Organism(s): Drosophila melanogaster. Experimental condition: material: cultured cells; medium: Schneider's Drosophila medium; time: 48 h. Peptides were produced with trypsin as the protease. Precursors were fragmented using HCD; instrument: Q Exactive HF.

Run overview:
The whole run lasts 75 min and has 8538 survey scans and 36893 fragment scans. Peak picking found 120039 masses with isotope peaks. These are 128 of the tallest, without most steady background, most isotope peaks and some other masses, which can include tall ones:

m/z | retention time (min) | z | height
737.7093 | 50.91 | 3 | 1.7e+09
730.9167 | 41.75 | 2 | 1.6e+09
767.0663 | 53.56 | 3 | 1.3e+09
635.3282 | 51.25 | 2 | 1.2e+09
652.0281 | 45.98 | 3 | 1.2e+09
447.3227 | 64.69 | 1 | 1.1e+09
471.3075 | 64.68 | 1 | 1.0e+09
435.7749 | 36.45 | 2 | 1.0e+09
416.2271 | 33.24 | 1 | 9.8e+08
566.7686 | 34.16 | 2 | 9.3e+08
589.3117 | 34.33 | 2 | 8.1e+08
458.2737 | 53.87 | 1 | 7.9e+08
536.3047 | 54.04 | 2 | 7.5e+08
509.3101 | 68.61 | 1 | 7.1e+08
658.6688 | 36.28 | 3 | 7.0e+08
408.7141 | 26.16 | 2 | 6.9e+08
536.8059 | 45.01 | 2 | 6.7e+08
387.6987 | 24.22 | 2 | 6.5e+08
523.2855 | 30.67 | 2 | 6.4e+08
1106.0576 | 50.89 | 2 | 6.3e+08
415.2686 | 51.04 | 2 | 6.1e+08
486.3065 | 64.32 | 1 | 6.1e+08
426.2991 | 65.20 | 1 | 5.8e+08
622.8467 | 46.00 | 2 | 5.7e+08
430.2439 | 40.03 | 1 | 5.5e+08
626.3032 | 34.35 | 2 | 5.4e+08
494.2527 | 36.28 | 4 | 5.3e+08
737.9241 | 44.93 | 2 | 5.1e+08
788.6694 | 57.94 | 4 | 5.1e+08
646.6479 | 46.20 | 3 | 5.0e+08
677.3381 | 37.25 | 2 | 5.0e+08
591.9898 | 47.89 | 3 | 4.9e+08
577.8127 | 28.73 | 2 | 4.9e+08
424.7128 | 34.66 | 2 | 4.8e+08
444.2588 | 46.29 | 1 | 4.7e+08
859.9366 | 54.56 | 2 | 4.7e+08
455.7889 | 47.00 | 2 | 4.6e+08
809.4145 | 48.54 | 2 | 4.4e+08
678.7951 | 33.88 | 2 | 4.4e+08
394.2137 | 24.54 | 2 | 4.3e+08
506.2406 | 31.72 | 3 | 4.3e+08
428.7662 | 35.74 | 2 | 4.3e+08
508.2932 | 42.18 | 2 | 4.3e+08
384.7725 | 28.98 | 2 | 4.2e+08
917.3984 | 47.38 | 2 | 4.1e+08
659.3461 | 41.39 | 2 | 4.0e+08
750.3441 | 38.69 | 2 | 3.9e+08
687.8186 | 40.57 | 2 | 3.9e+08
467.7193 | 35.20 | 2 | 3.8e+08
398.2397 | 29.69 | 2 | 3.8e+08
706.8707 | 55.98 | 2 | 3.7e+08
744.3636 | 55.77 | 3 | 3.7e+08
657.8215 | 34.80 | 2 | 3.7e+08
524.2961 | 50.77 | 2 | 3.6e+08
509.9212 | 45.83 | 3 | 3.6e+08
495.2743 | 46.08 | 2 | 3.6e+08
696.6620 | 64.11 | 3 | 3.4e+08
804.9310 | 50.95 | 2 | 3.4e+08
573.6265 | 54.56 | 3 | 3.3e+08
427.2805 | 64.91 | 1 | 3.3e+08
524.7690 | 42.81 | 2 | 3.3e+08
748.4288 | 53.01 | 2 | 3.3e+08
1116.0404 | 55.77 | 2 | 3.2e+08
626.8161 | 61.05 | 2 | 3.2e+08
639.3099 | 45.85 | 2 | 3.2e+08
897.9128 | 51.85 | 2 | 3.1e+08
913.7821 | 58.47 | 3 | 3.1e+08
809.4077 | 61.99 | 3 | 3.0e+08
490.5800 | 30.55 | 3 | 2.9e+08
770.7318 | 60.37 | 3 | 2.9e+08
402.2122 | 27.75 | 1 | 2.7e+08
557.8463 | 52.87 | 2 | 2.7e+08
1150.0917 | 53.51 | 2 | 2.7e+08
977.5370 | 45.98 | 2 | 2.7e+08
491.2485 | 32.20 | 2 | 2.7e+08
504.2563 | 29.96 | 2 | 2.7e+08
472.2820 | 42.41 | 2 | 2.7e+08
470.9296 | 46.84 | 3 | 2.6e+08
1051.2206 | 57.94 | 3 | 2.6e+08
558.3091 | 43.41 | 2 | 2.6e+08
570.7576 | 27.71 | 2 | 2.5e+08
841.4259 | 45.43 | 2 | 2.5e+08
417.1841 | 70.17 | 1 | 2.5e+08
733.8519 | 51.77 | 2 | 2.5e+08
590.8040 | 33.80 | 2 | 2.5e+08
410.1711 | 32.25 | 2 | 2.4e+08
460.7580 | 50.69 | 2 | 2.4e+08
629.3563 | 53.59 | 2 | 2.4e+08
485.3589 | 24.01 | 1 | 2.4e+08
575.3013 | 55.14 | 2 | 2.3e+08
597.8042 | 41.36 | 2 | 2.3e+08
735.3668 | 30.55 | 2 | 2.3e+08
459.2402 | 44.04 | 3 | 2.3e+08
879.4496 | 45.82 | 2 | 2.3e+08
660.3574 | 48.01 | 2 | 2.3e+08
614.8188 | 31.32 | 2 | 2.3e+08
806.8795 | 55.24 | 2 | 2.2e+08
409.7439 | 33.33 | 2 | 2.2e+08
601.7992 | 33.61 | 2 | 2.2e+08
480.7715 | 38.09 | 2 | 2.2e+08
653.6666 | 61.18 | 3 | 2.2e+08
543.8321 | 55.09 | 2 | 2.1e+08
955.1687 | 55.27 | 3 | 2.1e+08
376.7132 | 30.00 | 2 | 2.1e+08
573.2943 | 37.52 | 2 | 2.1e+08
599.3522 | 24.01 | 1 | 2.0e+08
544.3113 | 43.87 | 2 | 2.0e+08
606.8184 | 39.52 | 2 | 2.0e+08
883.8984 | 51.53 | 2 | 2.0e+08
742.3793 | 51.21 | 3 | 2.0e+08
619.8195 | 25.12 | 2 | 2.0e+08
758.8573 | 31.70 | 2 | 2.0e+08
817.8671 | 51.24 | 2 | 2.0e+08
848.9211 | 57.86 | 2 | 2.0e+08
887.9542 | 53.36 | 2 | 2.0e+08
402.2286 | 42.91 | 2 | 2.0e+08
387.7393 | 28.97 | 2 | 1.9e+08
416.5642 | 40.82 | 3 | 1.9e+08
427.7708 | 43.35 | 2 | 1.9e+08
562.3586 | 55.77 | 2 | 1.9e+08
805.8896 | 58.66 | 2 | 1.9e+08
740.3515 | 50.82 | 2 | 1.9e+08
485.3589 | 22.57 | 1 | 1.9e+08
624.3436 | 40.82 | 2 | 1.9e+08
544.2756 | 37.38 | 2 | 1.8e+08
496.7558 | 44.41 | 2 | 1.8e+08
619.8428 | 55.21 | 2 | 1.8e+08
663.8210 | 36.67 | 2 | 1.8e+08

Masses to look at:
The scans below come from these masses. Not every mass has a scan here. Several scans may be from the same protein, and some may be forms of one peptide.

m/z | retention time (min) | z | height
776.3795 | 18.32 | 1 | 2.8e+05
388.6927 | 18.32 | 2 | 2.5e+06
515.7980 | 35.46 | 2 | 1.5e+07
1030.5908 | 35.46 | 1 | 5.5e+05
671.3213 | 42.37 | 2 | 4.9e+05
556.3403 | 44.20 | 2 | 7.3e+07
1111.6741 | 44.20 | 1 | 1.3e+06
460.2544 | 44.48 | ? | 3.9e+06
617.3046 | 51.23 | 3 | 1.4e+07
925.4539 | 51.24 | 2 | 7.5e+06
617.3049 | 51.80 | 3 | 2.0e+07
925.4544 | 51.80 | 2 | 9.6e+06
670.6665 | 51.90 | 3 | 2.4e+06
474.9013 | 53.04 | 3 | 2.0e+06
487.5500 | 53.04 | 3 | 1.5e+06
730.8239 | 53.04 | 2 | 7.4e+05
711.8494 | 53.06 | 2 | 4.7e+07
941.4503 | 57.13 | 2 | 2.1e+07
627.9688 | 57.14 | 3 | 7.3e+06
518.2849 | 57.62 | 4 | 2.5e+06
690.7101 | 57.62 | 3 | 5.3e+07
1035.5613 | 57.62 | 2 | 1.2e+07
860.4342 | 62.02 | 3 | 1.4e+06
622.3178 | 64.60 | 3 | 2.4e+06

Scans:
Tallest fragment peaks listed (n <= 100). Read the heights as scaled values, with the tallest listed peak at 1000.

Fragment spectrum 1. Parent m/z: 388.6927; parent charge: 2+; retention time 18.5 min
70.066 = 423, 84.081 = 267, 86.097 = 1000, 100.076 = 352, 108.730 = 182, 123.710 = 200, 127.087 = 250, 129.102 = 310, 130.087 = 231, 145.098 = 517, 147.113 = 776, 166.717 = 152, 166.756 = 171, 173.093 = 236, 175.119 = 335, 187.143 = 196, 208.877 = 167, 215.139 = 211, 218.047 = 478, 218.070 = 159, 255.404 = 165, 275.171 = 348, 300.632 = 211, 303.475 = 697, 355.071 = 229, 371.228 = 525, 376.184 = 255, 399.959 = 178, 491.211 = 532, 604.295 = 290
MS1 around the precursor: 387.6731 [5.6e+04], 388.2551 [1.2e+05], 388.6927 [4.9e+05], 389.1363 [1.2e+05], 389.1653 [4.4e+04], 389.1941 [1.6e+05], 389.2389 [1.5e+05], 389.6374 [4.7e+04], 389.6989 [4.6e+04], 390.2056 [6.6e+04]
Call: ATIDNDK
Est. probability: 0.95
Not ruled out: none in contention
Protein: Alanine--tRNA ligase, cytoplasmic (AlaRS, Q9VLM8)
What each peak is: 86.097 is Imm-L/I | 147.113 is y1 | 491.211 is y4 | 145.098 is a2 | 129.102 is y1-H2O | 604.295 is y5 | 84.081 is Imm-K-NH3 | 376.184 is y3 | 173.093 is b2 | 130.087 is y1-NH3

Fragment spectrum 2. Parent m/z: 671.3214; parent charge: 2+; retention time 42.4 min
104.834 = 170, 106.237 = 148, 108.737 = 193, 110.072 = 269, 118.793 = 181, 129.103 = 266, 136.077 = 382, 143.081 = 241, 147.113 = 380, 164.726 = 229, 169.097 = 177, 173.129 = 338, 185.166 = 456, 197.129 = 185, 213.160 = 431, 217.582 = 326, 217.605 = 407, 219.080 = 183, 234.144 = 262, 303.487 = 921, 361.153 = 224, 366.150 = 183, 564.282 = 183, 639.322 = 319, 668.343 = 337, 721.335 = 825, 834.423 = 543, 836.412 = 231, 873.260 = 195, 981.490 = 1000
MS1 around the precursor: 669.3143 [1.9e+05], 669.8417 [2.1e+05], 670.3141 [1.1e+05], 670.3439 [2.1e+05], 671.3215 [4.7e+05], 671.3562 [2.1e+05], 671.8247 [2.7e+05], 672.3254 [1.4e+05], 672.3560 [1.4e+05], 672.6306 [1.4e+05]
Call: AAAM[Oxidation]FLSVDADSK
Est. probability: 0.99
Not ruled out: none in contention
Protein: Alanine--tRNA ligase, cytoplasmic (AlaRS, Q9VLM8)
What each peak is: 981.490 is y9 | 721.335 is y7 | 834.423 is y8 | 147.113 is y1 | 639.322 is precursor-CH4SO^2 | 129.103 is y1-H2O | 234.144 is y2 | 143.081 is b2 | 361.153 is b4 | 366.150 is AM[Oxidation]F internal

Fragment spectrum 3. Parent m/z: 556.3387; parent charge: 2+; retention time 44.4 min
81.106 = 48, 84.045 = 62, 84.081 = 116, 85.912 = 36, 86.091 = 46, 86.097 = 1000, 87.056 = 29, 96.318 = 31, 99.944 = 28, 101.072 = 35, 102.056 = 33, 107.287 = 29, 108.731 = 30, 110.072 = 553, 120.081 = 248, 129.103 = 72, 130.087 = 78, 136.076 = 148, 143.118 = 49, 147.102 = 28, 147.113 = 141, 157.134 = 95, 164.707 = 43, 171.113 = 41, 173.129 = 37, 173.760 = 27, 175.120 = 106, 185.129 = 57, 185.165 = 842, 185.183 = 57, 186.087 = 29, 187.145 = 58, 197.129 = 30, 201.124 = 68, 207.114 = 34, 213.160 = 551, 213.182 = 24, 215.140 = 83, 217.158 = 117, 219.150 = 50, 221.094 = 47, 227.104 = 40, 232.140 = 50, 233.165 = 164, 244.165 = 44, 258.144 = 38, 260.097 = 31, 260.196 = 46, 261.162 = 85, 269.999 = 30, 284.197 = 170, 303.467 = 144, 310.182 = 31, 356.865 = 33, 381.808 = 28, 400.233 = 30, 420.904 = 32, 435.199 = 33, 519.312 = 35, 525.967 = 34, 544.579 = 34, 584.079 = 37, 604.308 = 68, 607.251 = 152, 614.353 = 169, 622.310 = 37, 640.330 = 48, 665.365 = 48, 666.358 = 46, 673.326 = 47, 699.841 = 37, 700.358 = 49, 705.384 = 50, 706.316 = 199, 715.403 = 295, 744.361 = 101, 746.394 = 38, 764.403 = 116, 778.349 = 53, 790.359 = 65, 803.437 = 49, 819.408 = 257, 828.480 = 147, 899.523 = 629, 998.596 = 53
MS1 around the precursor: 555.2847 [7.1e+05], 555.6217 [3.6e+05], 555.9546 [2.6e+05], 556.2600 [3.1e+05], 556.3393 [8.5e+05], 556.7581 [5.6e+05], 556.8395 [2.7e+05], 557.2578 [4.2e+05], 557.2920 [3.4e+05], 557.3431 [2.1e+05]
Call: IVALTGPEALK
Est. probability: 0.99
Not ruled out: none in contention
Protein: Alanine--tRNA ligase, cytoplasmic (AlaRS, Q9VLM8)
What each peak is: 86.097 is Imm-L/I | 185.165 is a2 | 899.523 is y9 | 213.160 is b2 | 715.403 is y7 | 284.197 is b3 | 614.353 is y6 | 828.480 is y8 | 147.113 is y1 | 84.081 is Imm-K-NH3 | 157.134 is AL-CO internal | 215.140 is LT internal | 130.087 is y1-NH3 | 129.103 is y1-H2O | 84.045 is Imm-E-H2O | 187.145 is LT-CO internal | 185.129 is AL internal | 998.596 is y10 | 143.118 is VA-CO internal | 260.196 is y2 | 171.113 is VA internal | 227.104 is PE internal | 102.056 is Imm-E | 197.129 is LT-H2O internal

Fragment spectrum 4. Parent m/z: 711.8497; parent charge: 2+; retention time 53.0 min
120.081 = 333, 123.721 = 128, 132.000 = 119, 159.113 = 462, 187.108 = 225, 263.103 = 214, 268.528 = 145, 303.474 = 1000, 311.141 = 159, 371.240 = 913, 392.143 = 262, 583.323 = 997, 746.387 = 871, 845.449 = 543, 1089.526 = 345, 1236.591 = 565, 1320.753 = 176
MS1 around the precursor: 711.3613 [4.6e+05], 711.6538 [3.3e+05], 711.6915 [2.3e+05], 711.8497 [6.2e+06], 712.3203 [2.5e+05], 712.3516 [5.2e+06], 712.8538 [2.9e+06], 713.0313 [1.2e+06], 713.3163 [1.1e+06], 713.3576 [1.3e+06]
Call: SVFDEVYPDPVR
Est. probability: 0.99
Not ruled out: none in contention
Protein: Alanine--tRNA ligase, cytoplasmic (AlaRS, Q9VLM8)
What each peak is: 583.323 is y5 | 371.240 is y3 | 746.387 is y6 | 1236.591 is y10 | 845.449 is y7 | 159.113 is a2 | 1089.526 is y9 | 120.081 is Imm-F | 392.143 is FDE internal | 187.108 is b2 | 263.103 is FD internal

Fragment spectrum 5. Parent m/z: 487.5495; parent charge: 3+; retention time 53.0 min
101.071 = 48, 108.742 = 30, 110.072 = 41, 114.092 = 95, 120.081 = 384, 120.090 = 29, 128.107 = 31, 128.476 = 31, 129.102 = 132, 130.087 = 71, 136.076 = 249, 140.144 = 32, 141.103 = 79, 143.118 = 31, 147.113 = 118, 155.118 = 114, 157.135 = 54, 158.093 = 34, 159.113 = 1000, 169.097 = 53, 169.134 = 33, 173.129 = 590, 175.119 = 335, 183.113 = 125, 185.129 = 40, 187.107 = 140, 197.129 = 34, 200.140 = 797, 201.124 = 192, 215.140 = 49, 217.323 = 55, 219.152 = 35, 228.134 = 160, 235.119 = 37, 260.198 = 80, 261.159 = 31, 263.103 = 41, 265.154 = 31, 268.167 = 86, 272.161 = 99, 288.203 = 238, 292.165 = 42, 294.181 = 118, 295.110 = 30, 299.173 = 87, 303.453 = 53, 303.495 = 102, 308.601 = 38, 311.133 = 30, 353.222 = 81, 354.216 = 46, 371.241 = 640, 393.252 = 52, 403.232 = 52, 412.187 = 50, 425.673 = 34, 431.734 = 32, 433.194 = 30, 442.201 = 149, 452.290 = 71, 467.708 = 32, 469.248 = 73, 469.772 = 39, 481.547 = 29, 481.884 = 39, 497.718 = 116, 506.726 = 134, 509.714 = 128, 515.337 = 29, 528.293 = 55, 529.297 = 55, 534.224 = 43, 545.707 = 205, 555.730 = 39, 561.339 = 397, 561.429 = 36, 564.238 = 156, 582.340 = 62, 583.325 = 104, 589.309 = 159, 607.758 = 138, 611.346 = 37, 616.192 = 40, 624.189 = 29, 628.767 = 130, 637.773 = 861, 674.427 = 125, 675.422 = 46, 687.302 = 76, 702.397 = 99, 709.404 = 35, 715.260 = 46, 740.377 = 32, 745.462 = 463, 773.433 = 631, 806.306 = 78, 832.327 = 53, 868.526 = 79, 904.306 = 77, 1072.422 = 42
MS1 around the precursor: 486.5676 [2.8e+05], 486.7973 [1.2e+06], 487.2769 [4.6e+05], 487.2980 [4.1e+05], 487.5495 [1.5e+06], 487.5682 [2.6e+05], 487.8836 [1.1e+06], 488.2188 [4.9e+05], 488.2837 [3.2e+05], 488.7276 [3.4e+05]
Against scan 4, this peptide measures about 37.94 Da heavier. Shared peaks include scan 4's b2, y3 and y5.
Call: SVFDEVYPDPVR with a calcium ion in place of two protons (+37.947 Da); the site is not settled
Est. probability: 0.90
Not ruled out: none in contention
Protein: Alanine--tRNA ligase, cytoplasmic (AlaRS, Q9VLM8)
What each peak is: 159.113 is a2 | 637.773 is y10^2 | 371.241 is y3 | 120.081 is Imm-F | 175.119 is y1 | 136.076 is Imm-Y | 564.238 is y9^2 | 187.107 is b2 | 506.726 is y8^2 | 628.767 is y10-H2O^2 | 497.718 is y8-H2O^2 | 583.325 is y5 | 687.302 is y11^2 | 469.248 is y4-NH3 | 169.097 is b2-H2O | 715.260 is b6 | 354.216 is y3-NH3 | 292.165 is y5^2 | 616.192 is b5 | 481.884 is precursor-NH3^3 | 555.730 is y9-NH3^2 | 158.093 is y1-NH3 | 481.547 is precursor-H2O^3

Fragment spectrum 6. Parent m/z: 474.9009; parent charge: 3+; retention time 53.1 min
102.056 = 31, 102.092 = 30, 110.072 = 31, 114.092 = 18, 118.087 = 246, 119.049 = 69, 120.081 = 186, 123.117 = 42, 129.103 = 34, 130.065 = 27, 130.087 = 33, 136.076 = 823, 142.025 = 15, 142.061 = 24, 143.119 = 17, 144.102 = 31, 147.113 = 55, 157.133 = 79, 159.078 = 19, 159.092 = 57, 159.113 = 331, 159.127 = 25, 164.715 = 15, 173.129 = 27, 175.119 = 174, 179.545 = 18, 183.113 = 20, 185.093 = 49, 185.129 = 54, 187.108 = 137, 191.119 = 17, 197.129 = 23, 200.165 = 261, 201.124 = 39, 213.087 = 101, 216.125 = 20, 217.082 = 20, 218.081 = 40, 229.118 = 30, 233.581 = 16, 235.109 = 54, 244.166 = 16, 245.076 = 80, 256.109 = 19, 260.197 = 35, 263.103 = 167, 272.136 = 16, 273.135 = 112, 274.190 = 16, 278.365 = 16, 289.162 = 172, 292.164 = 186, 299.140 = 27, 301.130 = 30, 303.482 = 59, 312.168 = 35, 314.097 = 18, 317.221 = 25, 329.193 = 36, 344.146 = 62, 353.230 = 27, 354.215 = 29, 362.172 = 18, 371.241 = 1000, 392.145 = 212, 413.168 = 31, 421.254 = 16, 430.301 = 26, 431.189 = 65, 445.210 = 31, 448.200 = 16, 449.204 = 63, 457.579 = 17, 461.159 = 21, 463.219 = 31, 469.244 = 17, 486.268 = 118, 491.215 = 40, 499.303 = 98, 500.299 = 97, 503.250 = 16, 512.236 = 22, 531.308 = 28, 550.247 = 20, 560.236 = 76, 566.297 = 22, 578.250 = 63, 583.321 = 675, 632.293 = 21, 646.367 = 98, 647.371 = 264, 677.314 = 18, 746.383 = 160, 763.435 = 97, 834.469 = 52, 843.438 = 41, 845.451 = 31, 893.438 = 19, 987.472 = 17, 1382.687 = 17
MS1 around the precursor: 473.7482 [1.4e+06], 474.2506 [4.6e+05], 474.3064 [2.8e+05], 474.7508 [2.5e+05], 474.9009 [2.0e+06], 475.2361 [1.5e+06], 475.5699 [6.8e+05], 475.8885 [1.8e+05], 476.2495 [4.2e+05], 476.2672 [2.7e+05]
The same neutral mass as scan 4, in a different charge state and at about the same time. The peaks in common include scan 4's b2, y3, y5, y6 and y7.
Call: SVFDEVYPDPVR
Est. probability: 0.99
Not ruled out: none in contention
Protein: Alanine--tRNA ligase, cytoplasmic (AlaRS, Q9VLM8)
What each peak is: 371.241 is y3 | 136.076 is Imm-Y | 583.321 is y5 | 159.113 is a2 | 392.145 is FDE internal | 120.081 is Imm-F | 292.164 is y5^2 | 175.119 is y1 | 263.103 is FD internal | 746.383 is y6 | 187.108 is b2 | 486.268 is y4 | 213.087 is PD internal | 245.076 is DE internal | 560.236 is b5-H2O | 431.189 is b4-H2O | 578.250 is b5 | 449.204 is b4 | 344.146 is DEV internal | 235.109 is FD-CO internal | 185.093 is PD-CO internal | 491.215 is VFDE internal | 201.124 is EV-CO internal | 845.451 is y7 | 102.056 is Imm-E | 229.118 is EV internal | 354.215 is y3-NH3 | 353.230 is y3-H2O | 197.129 is PV internal | 566.297 is y5-NH3 | 217.082 is DE-CO internal | 550.247 is a5 | 362.172 is VFD internal | 677.314 is b6 | 469.244 is y4-NH3 | 274.190 is y2

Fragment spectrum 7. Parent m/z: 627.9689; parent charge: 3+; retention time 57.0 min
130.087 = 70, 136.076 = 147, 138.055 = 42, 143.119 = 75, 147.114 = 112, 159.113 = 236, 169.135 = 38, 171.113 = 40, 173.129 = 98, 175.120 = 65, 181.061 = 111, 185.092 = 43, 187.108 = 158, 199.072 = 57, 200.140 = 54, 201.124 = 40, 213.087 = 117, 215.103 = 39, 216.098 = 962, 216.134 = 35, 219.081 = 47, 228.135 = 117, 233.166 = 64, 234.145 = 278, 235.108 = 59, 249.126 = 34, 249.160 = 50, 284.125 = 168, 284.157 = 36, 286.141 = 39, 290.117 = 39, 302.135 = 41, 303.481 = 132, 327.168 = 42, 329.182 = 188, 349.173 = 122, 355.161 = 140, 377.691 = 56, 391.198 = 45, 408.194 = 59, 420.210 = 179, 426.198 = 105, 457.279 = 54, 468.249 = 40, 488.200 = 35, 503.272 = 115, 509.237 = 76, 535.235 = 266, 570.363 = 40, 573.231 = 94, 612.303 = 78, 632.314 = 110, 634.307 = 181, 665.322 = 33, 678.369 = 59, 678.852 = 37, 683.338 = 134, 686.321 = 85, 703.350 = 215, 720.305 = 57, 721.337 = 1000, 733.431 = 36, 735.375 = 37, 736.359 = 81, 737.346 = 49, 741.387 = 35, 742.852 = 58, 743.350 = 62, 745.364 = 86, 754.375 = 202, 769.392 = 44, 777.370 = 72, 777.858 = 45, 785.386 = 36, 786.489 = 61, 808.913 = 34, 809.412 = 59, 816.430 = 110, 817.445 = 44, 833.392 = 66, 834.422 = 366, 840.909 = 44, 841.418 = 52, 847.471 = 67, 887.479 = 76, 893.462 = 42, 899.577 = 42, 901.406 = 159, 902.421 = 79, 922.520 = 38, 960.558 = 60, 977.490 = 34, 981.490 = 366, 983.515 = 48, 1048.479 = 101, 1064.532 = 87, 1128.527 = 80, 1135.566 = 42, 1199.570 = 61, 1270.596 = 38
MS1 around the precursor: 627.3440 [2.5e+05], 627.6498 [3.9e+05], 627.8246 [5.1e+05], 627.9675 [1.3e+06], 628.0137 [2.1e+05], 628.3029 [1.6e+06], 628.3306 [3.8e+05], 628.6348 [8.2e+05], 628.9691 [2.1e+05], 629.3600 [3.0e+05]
Against scan 2, this peptide measures about 540.26 Da heavier. Shared peaks include that scan's y1, y2, y7, y8 and y9. Shifted by that mass: that scan's b2 to 683.338 (b7 here), b4 to 901.406 (b9 here).
Call: SQLPDAAAM[Oxidation]FLSVDADSK
Est. probability: 0.99
Not ruled out: none in contention
Protein: Alanine--tRNA ligase, cytoplasmic (AlaRS, Q9VLM8)
What each peak is: 721.337 is y7 | 216.098 is b2 | 834.422 is y8 | 981.490 is y9 | 234.145 is y2 | 535.235 is y5 | 159.113 is SV-CO internal | 754.375 is b8 | 329.182 is b3 | 634.307 is y6 | 420.210 is y4 | 284.125 is PDA internal | 901.406 is b9 | 187.108 is SV internal | 355.161 is PDAA internal | 683.338 is b7 | 349.173 is y3 | 213.087 is PD internal | 147.114 is y1 | 426.198 is PDAAA internal | 1048.479 is b10 | 173.129 is LS-CO internal | 573.231 is PDAAAM[Oxidation] internal | 1064.532 is y10-CH4SO | 745.364 is y15-CH4SO^2 | 736.359 is b8-H2O | 1128.527 is y10 | 612.303 is b6 | 777.370 is y15^2 | 130.087 is y1-NH3 | 1199.570 is y11 | 408.194 is M[Oxidation]FL internal | 199.072 is b2-NH3 | 737.346 is b8-NH3 | 219.081 is AM[Oxidation] internal | 185.092 is PD-CO internal | 1135.566 is y11-CH4SO | 302.135 is SVD internal | 201.124 is LS internal | 286.141 is VDA internal | 290.117 is AAM[Oxidation] internal | 215.103 is VD internal | 1270.596 is y12 | 216.134 is y2-H2O | 665.322 is b7-H2O

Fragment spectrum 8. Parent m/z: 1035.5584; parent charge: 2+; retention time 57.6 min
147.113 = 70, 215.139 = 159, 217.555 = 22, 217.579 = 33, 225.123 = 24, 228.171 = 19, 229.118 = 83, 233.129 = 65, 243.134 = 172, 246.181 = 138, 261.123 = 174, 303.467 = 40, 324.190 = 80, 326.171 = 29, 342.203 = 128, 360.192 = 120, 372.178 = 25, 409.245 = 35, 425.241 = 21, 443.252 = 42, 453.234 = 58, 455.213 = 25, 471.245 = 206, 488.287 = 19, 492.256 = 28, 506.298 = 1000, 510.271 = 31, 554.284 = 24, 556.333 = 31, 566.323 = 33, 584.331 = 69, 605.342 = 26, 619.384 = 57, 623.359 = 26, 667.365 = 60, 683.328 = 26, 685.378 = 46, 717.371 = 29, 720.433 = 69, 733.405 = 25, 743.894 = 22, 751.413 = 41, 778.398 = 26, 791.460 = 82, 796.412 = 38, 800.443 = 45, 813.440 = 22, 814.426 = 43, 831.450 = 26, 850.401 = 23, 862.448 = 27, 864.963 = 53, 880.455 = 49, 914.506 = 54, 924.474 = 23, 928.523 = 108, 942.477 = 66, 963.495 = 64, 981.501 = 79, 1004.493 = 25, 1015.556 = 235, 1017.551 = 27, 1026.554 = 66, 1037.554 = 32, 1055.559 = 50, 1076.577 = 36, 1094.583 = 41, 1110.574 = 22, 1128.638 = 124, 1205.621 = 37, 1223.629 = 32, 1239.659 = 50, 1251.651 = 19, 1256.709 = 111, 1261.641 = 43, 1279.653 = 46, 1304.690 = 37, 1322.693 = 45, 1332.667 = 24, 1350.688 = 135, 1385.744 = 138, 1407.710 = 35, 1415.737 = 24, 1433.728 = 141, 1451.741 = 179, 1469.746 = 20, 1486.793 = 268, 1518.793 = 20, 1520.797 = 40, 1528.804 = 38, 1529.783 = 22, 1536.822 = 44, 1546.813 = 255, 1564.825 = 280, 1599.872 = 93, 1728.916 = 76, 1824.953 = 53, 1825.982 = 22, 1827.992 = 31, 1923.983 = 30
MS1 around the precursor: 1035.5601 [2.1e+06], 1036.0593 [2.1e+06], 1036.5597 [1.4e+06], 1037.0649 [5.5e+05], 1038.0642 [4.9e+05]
Call: EIVELTEQISHATIPYVK
Est. probability: 0.99
Not ruled out: none in contention
Protein: Alanine--tRNA ligase, cytoplasmic (AlaRS, Q9VLM8)
What each peak is: 506.298 is y4 | 1564.825 is b14 | 1486.793 is y13 | 1546.813 is b14-H2O | 1015.556 is y9 | 471.245 is b4 | 1451.741 is b13 | 261.123 is PY internal | 243.134 is b2 | 215.139 is a2 | 1433.728 is b13-H2O | 1385.744 is y12 | 246.181 is y2 | 1350.688 is b12 | 342.203 is b3 | 1128.638 is y10 | 360.192 is PYV internal | 1256.709 is y11 | 928.523 is y8 | 1599.872 is y14 | 229.118 is VE internal | 791.460 is y7 | 324.190 is b3-H2O | 1728.916 is y15 | 147.113 is y1 | 584.331 is b5 | 720.433 is y6 | 1026.554 is precursor-H2O^2 | 942.477 is b8 | 233.129 is PY-CO internal | 667.365 is b6-H2O | 453.234 is b4-H2O | 619.384 is y5 | 914.506 is y16^2 | 864.963 is y15^2 | 1824.953 is b16 | 1239.659 is y11-NH3 | 1055.559 is b9 | 685.378 is b6 | 1279.653 is b11 | 1322.693 is a12 | 800.443 is y14^2 | 1536.822 is a14 | 1261.641 is b11-H2O | 814.426 is b7 | 443.252 is a4 | 796.412 is b7-H2O | 409.245 is y3 | 566.323 is b5-H2O | 1037.554 is b9-H2O | 556.333 is a5 | 1827.992 is y16 | 1923.983 is b17 | 717.371 is b13-H2O^2 | 831.450 is b15^2 | 225.123 is b2-H2O | 1332.667 is b12-H2O | 924.474 is b8-H2O | 743.894 is y13^2 | 1469.746 is y13-NH3 | 1251.651 is a11 | 488.287 is y4-H2O | 228.171 is y2-H2O

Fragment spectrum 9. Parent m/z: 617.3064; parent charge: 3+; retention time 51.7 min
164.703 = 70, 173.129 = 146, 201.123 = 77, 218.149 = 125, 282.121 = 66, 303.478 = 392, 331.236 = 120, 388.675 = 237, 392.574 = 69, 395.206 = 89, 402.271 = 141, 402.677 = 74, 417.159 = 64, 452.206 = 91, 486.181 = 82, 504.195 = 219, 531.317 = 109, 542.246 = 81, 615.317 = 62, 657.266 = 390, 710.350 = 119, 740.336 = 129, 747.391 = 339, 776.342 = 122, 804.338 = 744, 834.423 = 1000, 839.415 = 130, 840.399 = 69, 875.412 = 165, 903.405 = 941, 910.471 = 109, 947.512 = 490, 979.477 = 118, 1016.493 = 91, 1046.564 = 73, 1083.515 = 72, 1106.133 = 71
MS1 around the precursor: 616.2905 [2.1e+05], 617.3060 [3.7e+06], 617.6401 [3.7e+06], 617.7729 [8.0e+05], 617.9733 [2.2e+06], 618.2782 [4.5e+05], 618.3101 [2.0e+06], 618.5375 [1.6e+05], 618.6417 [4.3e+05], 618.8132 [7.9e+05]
Call: SGHIM[Oxidation]DFVISSEEAIAK
Est. probability: 0.99
Not ruled out: none in contention
Protein: Alanine--tRNA ligase, cytoplasmic (AlaRS, Q9VLM8)
What each peak is: 834.423 is y8 | 903.405 is b8 | 804.338 is b7 | 947.512 is y9 | 657.266 is b6 | 747.391 is y7 | 875.412 is a8 | 402.271 is y4 | 740.336 is b7-CH4SO | 218.149 is y2 | 776.342 is a7 | 331.236 is y3 | 531.317 is y5 | 452.206 is b8^2 | 1016.493 is b9 | 395.206 is b4 | 542.246 is b5 | 201.123 is y2-NH3 | 402.677 is b7^2 | 1046.564 is y10 | 282.121 is b3

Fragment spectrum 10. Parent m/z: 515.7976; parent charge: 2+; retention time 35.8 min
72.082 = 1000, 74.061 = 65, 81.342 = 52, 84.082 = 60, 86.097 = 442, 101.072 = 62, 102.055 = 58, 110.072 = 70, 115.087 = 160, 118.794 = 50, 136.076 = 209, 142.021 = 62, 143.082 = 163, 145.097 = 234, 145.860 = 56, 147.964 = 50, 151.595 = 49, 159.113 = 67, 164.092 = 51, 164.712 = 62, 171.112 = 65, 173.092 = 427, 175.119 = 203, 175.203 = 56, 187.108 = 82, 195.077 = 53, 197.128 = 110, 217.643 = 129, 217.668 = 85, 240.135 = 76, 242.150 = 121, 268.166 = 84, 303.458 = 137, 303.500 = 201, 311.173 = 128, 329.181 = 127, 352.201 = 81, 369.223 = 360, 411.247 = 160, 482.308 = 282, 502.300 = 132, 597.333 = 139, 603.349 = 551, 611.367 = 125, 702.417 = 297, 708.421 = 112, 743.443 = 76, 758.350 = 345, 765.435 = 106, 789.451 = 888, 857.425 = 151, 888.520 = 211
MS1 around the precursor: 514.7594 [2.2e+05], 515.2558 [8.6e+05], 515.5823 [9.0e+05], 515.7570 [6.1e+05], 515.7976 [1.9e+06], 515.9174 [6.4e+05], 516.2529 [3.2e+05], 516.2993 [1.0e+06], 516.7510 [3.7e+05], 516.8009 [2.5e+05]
Call: AAVSVTVVER
Est. probability: 0.99
Not ruled out: none in contention
Protein: Alanine--tRNA ligase, cytoplasmic (AlaRS, Q9VLM8)
What each peak is: 72.082 is Imm-V | 789.451 is y7 | 603.349 is y5 | 702.417 is y6 | 888.520 is y8 | 175.119 is y1 | 143.082 is b2 | 115.087 is a2 | 502.300 is y4 | 311.173 is b4-H2O | 329.181 is b4 | 242.150 is b3 | 187.108 is VS internal | 159.113 is VS-CO internal | 74.061 is Imm-T | 171.112 is AV internal | 102.055 is Imm-E

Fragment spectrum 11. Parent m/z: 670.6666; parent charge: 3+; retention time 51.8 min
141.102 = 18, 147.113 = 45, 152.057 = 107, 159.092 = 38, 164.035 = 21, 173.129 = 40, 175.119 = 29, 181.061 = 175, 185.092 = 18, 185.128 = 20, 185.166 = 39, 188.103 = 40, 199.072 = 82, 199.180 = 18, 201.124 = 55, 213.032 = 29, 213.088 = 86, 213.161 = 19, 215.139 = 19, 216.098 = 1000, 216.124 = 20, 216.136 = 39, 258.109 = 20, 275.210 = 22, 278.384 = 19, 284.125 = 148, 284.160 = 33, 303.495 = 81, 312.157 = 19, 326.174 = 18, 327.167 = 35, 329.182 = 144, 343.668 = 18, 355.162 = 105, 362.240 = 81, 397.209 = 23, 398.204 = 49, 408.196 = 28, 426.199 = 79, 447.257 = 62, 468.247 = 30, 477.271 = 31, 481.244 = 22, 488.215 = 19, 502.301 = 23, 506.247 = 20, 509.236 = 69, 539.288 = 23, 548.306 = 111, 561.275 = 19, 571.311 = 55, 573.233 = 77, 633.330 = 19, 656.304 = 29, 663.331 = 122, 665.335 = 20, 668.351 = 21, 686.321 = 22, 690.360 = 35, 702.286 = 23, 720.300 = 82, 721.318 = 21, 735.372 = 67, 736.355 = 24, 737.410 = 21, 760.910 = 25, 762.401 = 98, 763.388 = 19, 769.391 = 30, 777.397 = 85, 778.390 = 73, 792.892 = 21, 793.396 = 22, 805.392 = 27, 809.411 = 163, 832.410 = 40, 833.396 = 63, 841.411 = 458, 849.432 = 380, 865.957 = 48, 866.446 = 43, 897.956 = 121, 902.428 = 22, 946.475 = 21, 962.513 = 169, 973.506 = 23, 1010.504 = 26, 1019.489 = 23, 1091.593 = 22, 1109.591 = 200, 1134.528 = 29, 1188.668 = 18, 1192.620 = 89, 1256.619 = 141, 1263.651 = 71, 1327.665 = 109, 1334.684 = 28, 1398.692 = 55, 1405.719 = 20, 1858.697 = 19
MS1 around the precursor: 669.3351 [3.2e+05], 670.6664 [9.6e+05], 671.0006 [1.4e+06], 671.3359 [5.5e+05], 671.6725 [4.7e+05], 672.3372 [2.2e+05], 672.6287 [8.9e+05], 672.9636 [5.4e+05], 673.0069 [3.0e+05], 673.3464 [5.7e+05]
Against scan 7, this peptide measures about 128.09 Da heavier. Shared peaks include that scan's b2, b3 and y1. Shifted by that mass: that scan's y2 to 362.240 (y3 here), y3 to 477.271 (y4 here), y4 to 548.306 (y5 here), y5 to 663.331 (y6 here), y6 to 762.401 (y7 here).
Call: SQLPDAAAM[Oxidation]FLSVDADSKK
Est. probability: 0.99
Not ruled out: none in contention
Protein: Alanine--tRNA ligase, cytoplasmic (AlaRS, Q9VLM8)
What each peak is: 216.098 is b2 | 841.411 is y16^2 | 849.432 is y8 | 1109.591 is y10 | 962.513 is y9 | 809.411 is y16-CH4SO^2 | 284.125 is PDA internal | 329.182 is b3 | 1256.619 is y11 | 663.331 is y6 | 897.956 is y17^2 | 548.306 is y5 | 1327.665 is y12 | 355.162 is PDAA internal | 762.401 is y7 | 1192.620 is y11-CH4SO | 213.088 is PD internal | 199.072 is b2-NH3 | 362.240 is y3 | 426.199 is PDAAA internal | 573.233 is PDAAAM[Oxidation] internal | 735.372 is y14^2 | 201.124 is LS internal | 1398.692 is y13 | 865.957 is y17-CH4SO^2 | 147.113 is y1 | 832.410 is y8-NH3 | 173.129 is LS-CO internal | 188.103 is a2 | 216.136 is SK internal | 477.271 is y4 | 408.196 is M[Oxidation]FL internal | 736.355 is b8-H2O | 397.209 is LPDA internal | 793.396 is y15^2 iso1 | 275.210 is y2 | 792.892 is y15^2 | 258.109 is DAA internal | 665.335 is b7-H2O | 561.275 is y16^3 | 312.157 is b3-NH3 | 185.092 is PD-CO internal | 326.174 is LPD internal

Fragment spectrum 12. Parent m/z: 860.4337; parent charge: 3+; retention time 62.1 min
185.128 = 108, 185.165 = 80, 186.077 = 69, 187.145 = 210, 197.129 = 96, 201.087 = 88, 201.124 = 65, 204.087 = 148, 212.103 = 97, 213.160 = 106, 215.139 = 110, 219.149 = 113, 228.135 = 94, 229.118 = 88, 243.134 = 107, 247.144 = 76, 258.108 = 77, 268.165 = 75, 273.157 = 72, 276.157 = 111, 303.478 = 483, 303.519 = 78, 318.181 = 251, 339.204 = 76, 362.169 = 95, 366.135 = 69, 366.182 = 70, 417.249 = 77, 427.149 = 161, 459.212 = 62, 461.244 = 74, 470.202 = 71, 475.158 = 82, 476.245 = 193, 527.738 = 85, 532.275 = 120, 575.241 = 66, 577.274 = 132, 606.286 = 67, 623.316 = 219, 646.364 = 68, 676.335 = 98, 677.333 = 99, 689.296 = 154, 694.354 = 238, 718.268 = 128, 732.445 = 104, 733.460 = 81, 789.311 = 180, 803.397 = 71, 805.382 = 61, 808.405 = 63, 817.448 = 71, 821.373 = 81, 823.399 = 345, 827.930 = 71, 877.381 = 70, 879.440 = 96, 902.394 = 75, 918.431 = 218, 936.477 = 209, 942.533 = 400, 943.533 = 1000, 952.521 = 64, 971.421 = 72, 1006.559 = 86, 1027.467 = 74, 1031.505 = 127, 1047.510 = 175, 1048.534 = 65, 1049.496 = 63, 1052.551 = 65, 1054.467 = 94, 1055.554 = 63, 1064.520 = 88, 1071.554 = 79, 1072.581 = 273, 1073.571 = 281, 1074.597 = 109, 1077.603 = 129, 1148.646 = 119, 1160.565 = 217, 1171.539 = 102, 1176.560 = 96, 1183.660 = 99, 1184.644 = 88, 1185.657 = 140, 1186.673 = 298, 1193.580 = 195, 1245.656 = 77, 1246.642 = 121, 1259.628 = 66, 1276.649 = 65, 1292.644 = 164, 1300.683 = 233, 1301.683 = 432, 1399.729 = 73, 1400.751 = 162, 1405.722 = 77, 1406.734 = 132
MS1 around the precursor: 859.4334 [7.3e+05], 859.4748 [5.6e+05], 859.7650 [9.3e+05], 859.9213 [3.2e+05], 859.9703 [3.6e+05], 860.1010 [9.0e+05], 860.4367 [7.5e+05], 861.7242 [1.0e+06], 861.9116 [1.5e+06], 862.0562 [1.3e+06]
Call: TLC[+58.0055]EANPNATVLVEQLEAFNNTK isolated at M+2
Est. probability: 0.80
Not ruled out: TLC[+58.0055]EAN[+0.9840]PNATVLVEQLEAFNNTK isolated at M+1 (prob. 0.05)
Protein: Alanine--tRNA ligase, cytoplasmic (AlaRS, Q9VLM8)
What each peak is (top candidate): 823.399 is y7 | 694.354 is y6 | 623.316 is y5 | 187.145 is a2 | 936.477 is y8 | 1193.580 is y10 | 476.245 is y4 | 1047.510 is y9-NH3 | 1292.644 is y11 | 1406.734 is y12 iso1 | 215.139 is b2 | 677.333 is y6-NH3 | 676.335 is y6-H2O | 1176.560 is y10-NH3 | 197.129 is b2-H2O | 1064.520 is y9 | 1405.722 is y12 | 606.286 is y5-NH3 | 459.212 is y4-NH3 | 805.382 is y7-H2O

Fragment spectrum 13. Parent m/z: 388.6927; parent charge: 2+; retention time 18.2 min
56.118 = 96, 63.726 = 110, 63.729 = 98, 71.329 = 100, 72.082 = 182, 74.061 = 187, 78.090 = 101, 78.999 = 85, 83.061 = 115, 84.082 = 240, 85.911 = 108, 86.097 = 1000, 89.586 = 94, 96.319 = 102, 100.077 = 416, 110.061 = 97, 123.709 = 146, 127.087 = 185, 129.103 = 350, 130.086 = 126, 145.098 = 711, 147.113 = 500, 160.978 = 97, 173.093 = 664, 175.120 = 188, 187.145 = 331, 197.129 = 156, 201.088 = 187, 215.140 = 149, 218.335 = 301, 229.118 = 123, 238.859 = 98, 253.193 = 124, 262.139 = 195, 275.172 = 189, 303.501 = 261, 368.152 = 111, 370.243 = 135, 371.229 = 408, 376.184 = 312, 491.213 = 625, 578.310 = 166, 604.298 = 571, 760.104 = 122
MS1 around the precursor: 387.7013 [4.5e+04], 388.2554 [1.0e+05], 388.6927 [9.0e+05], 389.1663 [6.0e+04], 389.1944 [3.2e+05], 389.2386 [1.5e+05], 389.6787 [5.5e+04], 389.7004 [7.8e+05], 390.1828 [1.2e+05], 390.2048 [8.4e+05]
Same precursor as scan 1 and at about the same time. Recurring here: scan 1's b2, y1, y3, y4 and y5.
Call: ATIDNDK
Est. probability: 0.99
Not ruled out: none in contention
Protein: Alanine--tRNA ligase, cytoplasmic (AlaRS, Q9VLM8)
What each peak is: 86.097 is Imm-L/I | 145.098 is a2 | 173.093 is b2 | 491.213 is y4 | 604.298 is y5 | 147.113 is y1 | 129.103 is y1-H2O | 187.145 is TI-CO internal | 376.184 is y3 | 84.082 is Imm-K-NH3 | 262.139 is y2 | 74.061 is Imm-T | 197.129 is TI-H2O internal | 215.140 is TI internal | 130.086 is y1-NH3 | 229.118 is ID internal

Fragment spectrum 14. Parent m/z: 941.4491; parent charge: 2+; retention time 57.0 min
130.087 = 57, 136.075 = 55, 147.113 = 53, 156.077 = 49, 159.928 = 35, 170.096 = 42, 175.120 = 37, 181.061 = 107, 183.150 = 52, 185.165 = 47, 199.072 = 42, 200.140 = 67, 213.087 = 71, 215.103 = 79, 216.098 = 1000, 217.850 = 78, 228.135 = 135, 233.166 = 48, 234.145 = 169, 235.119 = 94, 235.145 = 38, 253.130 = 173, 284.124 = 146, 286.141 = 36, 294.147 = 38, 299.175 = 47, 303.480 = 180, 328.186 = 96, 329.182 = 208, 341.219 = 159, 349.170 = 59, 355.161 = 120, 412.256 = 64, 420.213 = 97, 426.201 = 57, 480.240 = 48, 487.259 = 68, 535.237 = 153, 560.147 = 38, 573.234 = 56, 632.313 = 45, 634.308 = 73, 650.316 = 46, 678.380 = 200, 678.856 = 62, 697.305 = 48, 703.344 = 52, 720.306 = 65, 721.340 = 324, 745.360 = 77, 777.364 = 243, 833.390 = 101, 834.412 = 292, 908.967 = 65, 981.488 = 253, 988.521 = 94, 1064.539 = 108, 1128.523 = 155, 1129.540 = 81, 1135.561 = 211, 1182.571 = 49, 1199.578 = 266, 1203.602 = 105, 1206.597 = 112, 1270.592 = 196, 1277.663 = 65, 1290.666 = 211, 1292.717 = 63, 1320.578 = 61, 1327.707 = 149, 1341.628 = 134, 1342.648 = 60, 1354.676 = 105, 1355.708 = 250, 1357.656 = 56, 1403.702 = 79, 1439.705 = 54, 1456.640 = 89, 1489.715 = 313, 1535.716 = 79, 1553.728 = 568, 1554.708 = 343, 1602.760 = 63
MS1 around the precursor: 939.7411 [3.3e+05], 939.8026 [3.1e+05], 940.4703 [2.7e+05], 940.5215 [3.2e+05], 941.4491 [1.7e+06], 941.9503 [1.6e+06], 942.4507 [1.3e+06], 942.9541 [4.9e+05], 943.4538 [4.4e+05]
Same neutral mass as scan 7, at another charge and at about the same time. Recurring here: that scan's y6, y7, y8, y9, y10, y11, y12 and y15^2.
Call: SQLPDAAAM[Oxidation]FLSVDADSK
Est. probability: 0.99
Not ruled out: none in contention
Protein: Alanine--tRNA ligase, cytoplasmic (AlaRS, Q9VLM8)
What each peak is: 216.098 is b2 | 1553.728 is y15 | 721.340 is y7 | 1489.715 is y15-CH4SO | 834.412 is y8 | 1199.578 is y11 | 981.488 is y9 | 777.364 is y15^2 | 1135.561 is y11-CH4SO | 329.182 is b3 | 1270.592 is y12 | 234.145 is y2 | 1128.523 is y10 | 535.237 is y5 | 284.124 is PDA internal | 1341.628 is y13 | 355.161 is PDAA internal | 1206.597 is y12-CH4SO | 420.213 is y4 | 1456.640 is y14 | 1535.716 is y15-H2O | 215.103 is VD internal | 745.360 is y15-CH4SO^2 | 634.308 is y6 | 213.087 is PD internal | 349.170 is y3 | 130.087 is y1-NH3 | 426.201 is PDAAA internal | 573.234 is PDAAAM[Oxidation] internal | 147.113 is y1 | 199.072 is b2-NH3 | 286.141 is VDA internal

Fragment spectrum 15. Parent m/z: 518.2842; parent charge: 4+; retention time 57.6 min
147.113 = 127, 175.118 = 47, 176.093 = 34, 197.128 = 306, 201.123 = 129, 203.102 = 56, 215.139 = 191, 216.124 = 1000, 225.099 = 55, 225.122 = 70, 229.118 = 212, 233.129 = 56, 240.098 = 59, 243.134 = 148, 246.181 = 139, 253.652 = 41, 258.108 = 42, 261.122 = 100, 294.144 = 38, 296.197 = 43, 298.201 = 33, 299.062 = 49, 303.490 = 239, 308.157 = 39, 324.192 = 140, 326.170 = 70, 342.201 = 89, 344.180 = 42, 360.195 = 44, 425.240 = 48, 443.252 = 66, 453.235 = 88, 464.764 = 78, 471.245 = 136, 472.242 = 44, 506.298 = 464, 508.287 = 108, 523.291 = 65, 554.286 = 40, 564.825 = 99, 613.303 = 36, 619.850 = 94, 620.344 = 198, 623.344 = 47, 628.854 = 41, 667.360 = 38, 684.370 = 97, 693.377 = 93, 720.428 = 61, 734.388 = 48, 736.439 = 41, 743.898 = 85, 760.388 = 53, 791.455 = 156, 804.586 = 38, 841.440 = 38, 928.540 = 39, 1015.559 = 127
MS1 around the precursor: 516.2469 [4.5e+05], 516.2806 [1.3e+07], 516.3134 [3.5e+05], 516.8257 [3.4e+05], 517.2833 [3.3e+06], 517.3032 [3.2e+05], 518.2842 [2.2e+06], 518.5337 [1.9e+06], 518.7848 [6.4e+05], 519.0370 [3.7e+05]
Same neutral mass as scan 8, in a different charge state and at about the same time. Recurring here: scan 8's b3, b4, y1, y2, y4, y6, y9 and y13^2.
Call: EIVELTEQISHATIPYVK
Est. probability: 0.99
Not ruled out: none in contention
Protein: Alanine--tRNA ligase, cytoplasmic (AlaRS, Q9VLM8)
What each peak is: 506.298 is y4 | 229.118 is VE internal | 620.344 is y11-NH3^2 | 215.139 is a2 | 243.134 is b2 | 324.192 is b3-H2O | 246.181 is y2 | 471.245 is b4 | 201.123 is IS internal | 1015.559 is y9 | 147.113 is y1 | 508.287 is y9^2 | 261.122 is PY internal | 564.825 is y10^2 | 684.370 is y12-H2O^2 | 619.850 is y11-H2O^2 | 693.377 is y12^2 | 342.201 is b3 | 453.235 is b4-H2O | 743.898 is y13^2 | 464.764 is y8^2 | 225.122 is b2-H2O | 326.170 is ELT-H2O internal | 443.252 is a4 | 720.428 is y6 | 240.098 is EQ-H2O internal | 233.129 is PY-CO internal | 225.099 is SH internal | 472.242 is LTEQ internal | 360.195 is PYV internal | 344.180 is ELT internal | 258.108 is EQ internal | 628.854 is y11^2 | 253.652 is y4^2 | 667.360 is b6-H2O

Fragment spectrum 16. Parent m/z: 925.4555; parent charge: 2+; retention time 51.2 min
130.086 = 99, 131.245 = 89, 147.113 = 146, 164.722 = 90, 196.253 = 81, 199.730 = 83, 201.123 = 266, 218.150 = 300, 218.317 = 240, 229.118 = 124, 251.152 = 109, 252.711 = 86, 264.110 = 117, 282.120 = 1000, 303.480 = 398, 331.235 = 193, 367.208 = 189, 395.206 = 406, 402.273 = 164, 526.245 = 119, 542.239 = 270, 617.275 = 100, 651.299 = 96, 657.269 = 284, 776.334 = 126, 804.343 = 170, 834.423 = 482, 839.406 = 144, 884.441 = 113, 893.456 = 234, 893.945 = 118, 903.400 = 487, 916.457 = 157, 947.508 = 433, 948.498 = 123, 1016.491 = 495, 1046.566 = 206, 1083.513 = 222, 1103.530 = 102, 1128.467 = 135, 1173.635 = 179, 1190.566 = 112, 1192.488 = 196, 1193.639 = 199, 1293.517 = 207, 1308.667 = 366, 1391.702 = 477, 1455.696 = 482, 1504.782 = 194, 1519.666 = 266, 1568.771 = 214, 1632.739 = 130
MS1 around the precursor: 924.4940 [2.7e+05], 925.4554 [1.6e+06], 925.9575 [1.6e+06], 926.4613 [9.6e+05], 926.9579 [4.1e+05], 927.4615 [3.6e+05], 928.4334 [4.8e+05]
Same neutral mass as scan 9, at another charge. Recurring here: scan 9's b8, b9, y2, y3, y4, y8, y9 and y10.
Call: SGHIM[Oxidation]DFVISSEEAIAK
Est. probability: 0.99
Not ruled out: none in contention
Protein: Alanine--tRNA ligase, cytoplasmic (AlaRS, Q9VLM8)
What each peak is: 282.120 is b3 | 1016.491 is b9 | 903.400 is b8 | 834.423 is y8 | 1455.696 is y13 | 1391.702 is y13-CH4SO | 947.508 is y9 | 395.206 is b4 | 1308.667 is y12 | 218.150 is y2 | 657.269 is b6 | 542.239 is b5 | 201.123 is y2-NH3 | 1519.666 is b14 | 893.456 is precursor-CH4SO^2 | 1568.771 is y14 | 1046.566 is y10 | 1193.639 is y11 | 331.235 is y3 | 367.208 is a4 | 804.343 is b7 | 402.273 is y4 | 916.457 is precursor-H2O^2 | 147.113 is y1 | 839.406 is b8-CH4SO | 1632.739 is b15 | 264.110 is b3-H2O | 1190.566 is b11 | 251.152 is HI internal | 1103.530 is b10 | 130.086 is y1-NH3 | 651.299 is b12-H2O^2

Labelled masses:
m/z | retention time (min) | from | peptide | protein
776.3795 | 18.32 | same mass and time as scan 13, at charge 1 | ATIDNDK | AlaRS
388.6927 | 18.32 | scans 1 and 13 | ATIDNDK | AlaRS
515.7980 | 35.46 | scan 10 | AAVSVTVVER | AlaRS
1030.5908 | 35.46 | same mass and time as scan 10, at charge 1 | AAVSVTVVER | AlaRS
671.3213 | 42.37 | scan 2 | AAAM[Oxidation]FLSVDADSK | AlaRS
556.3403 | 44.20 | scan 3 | IVALTGPEALK | AlaRS
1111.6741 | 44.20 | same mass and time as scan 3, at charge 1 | IVALTGPEALK | AlaRS
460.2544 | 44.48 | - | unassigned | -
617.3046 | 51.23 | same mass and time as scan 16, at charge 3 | SGHIM[Oxidation]DFVISSEEAIAK | AlaRS
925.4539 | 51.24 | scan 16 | SGHIM[Oxidation]DFVISSEEAIAK | AlaRS
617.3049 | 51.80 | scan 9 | SGHIM[Oxidation]DFVISSEEAIAK | AlaRS
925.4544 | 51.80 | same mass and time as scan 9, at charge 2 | SGHIM[Oxidation]DFVISSEEAIAK | AlaRS
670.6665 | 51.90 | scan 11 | SQLPDAAAM[Oxidation]FLSVDADSKK | AlaRS
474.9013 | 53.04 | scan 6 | SVFDEVYPDPVR | AlaRS
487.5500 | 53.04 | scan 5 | SVFDEVYPDPVR and a calcium ion in place of two protons (+37.947 Da), position not fixed by the fragments | AlaRS
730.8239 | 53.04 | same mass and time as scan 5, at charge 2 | SVFDEVYPDPVR plus a calcium ion in place of two protons (+37.947 Da), site not determined | AlaRS
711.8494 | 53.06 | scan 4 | SVFDEVYPDPVR | AlaRS
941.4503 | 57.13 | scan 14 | SQLPDAAAM[Oxidation]FLSVDADSK | AlaRS
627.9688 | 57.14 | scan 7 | SQLPDAAAM[Oxidation]FLSVDADSK | AlaRS
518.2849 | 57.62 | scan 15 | EIVELTEQISHATIPYVK | AlaRS
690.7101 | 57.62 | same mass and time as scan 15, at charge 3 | EIVELTEQISHATIPYVK | AlaRS
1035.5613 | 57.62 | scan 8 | EIVELTEQISHATIPYVK | AlaRS
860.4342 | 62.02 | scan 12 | TLC[+58.0055]EANPNATVLVEQLEAFNNTK isolated at M+2 (uncertain) | AlaRS
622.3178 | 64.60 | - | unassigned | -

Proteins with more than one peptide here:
- Scans 1, 2, 3, 4, 5, 6, 7, 8, 9, 10, 11, 12, 13, 14, 15 and 16: 10 peptides of Alanine--tRNA ligase, cytoplasmic (AlaRS, Q9VLM8). These scans cover residues 684-695, 731-747, 752-762, 779-785, 796-813, 837-846, 849-871 and 882-900 of its 966 residues.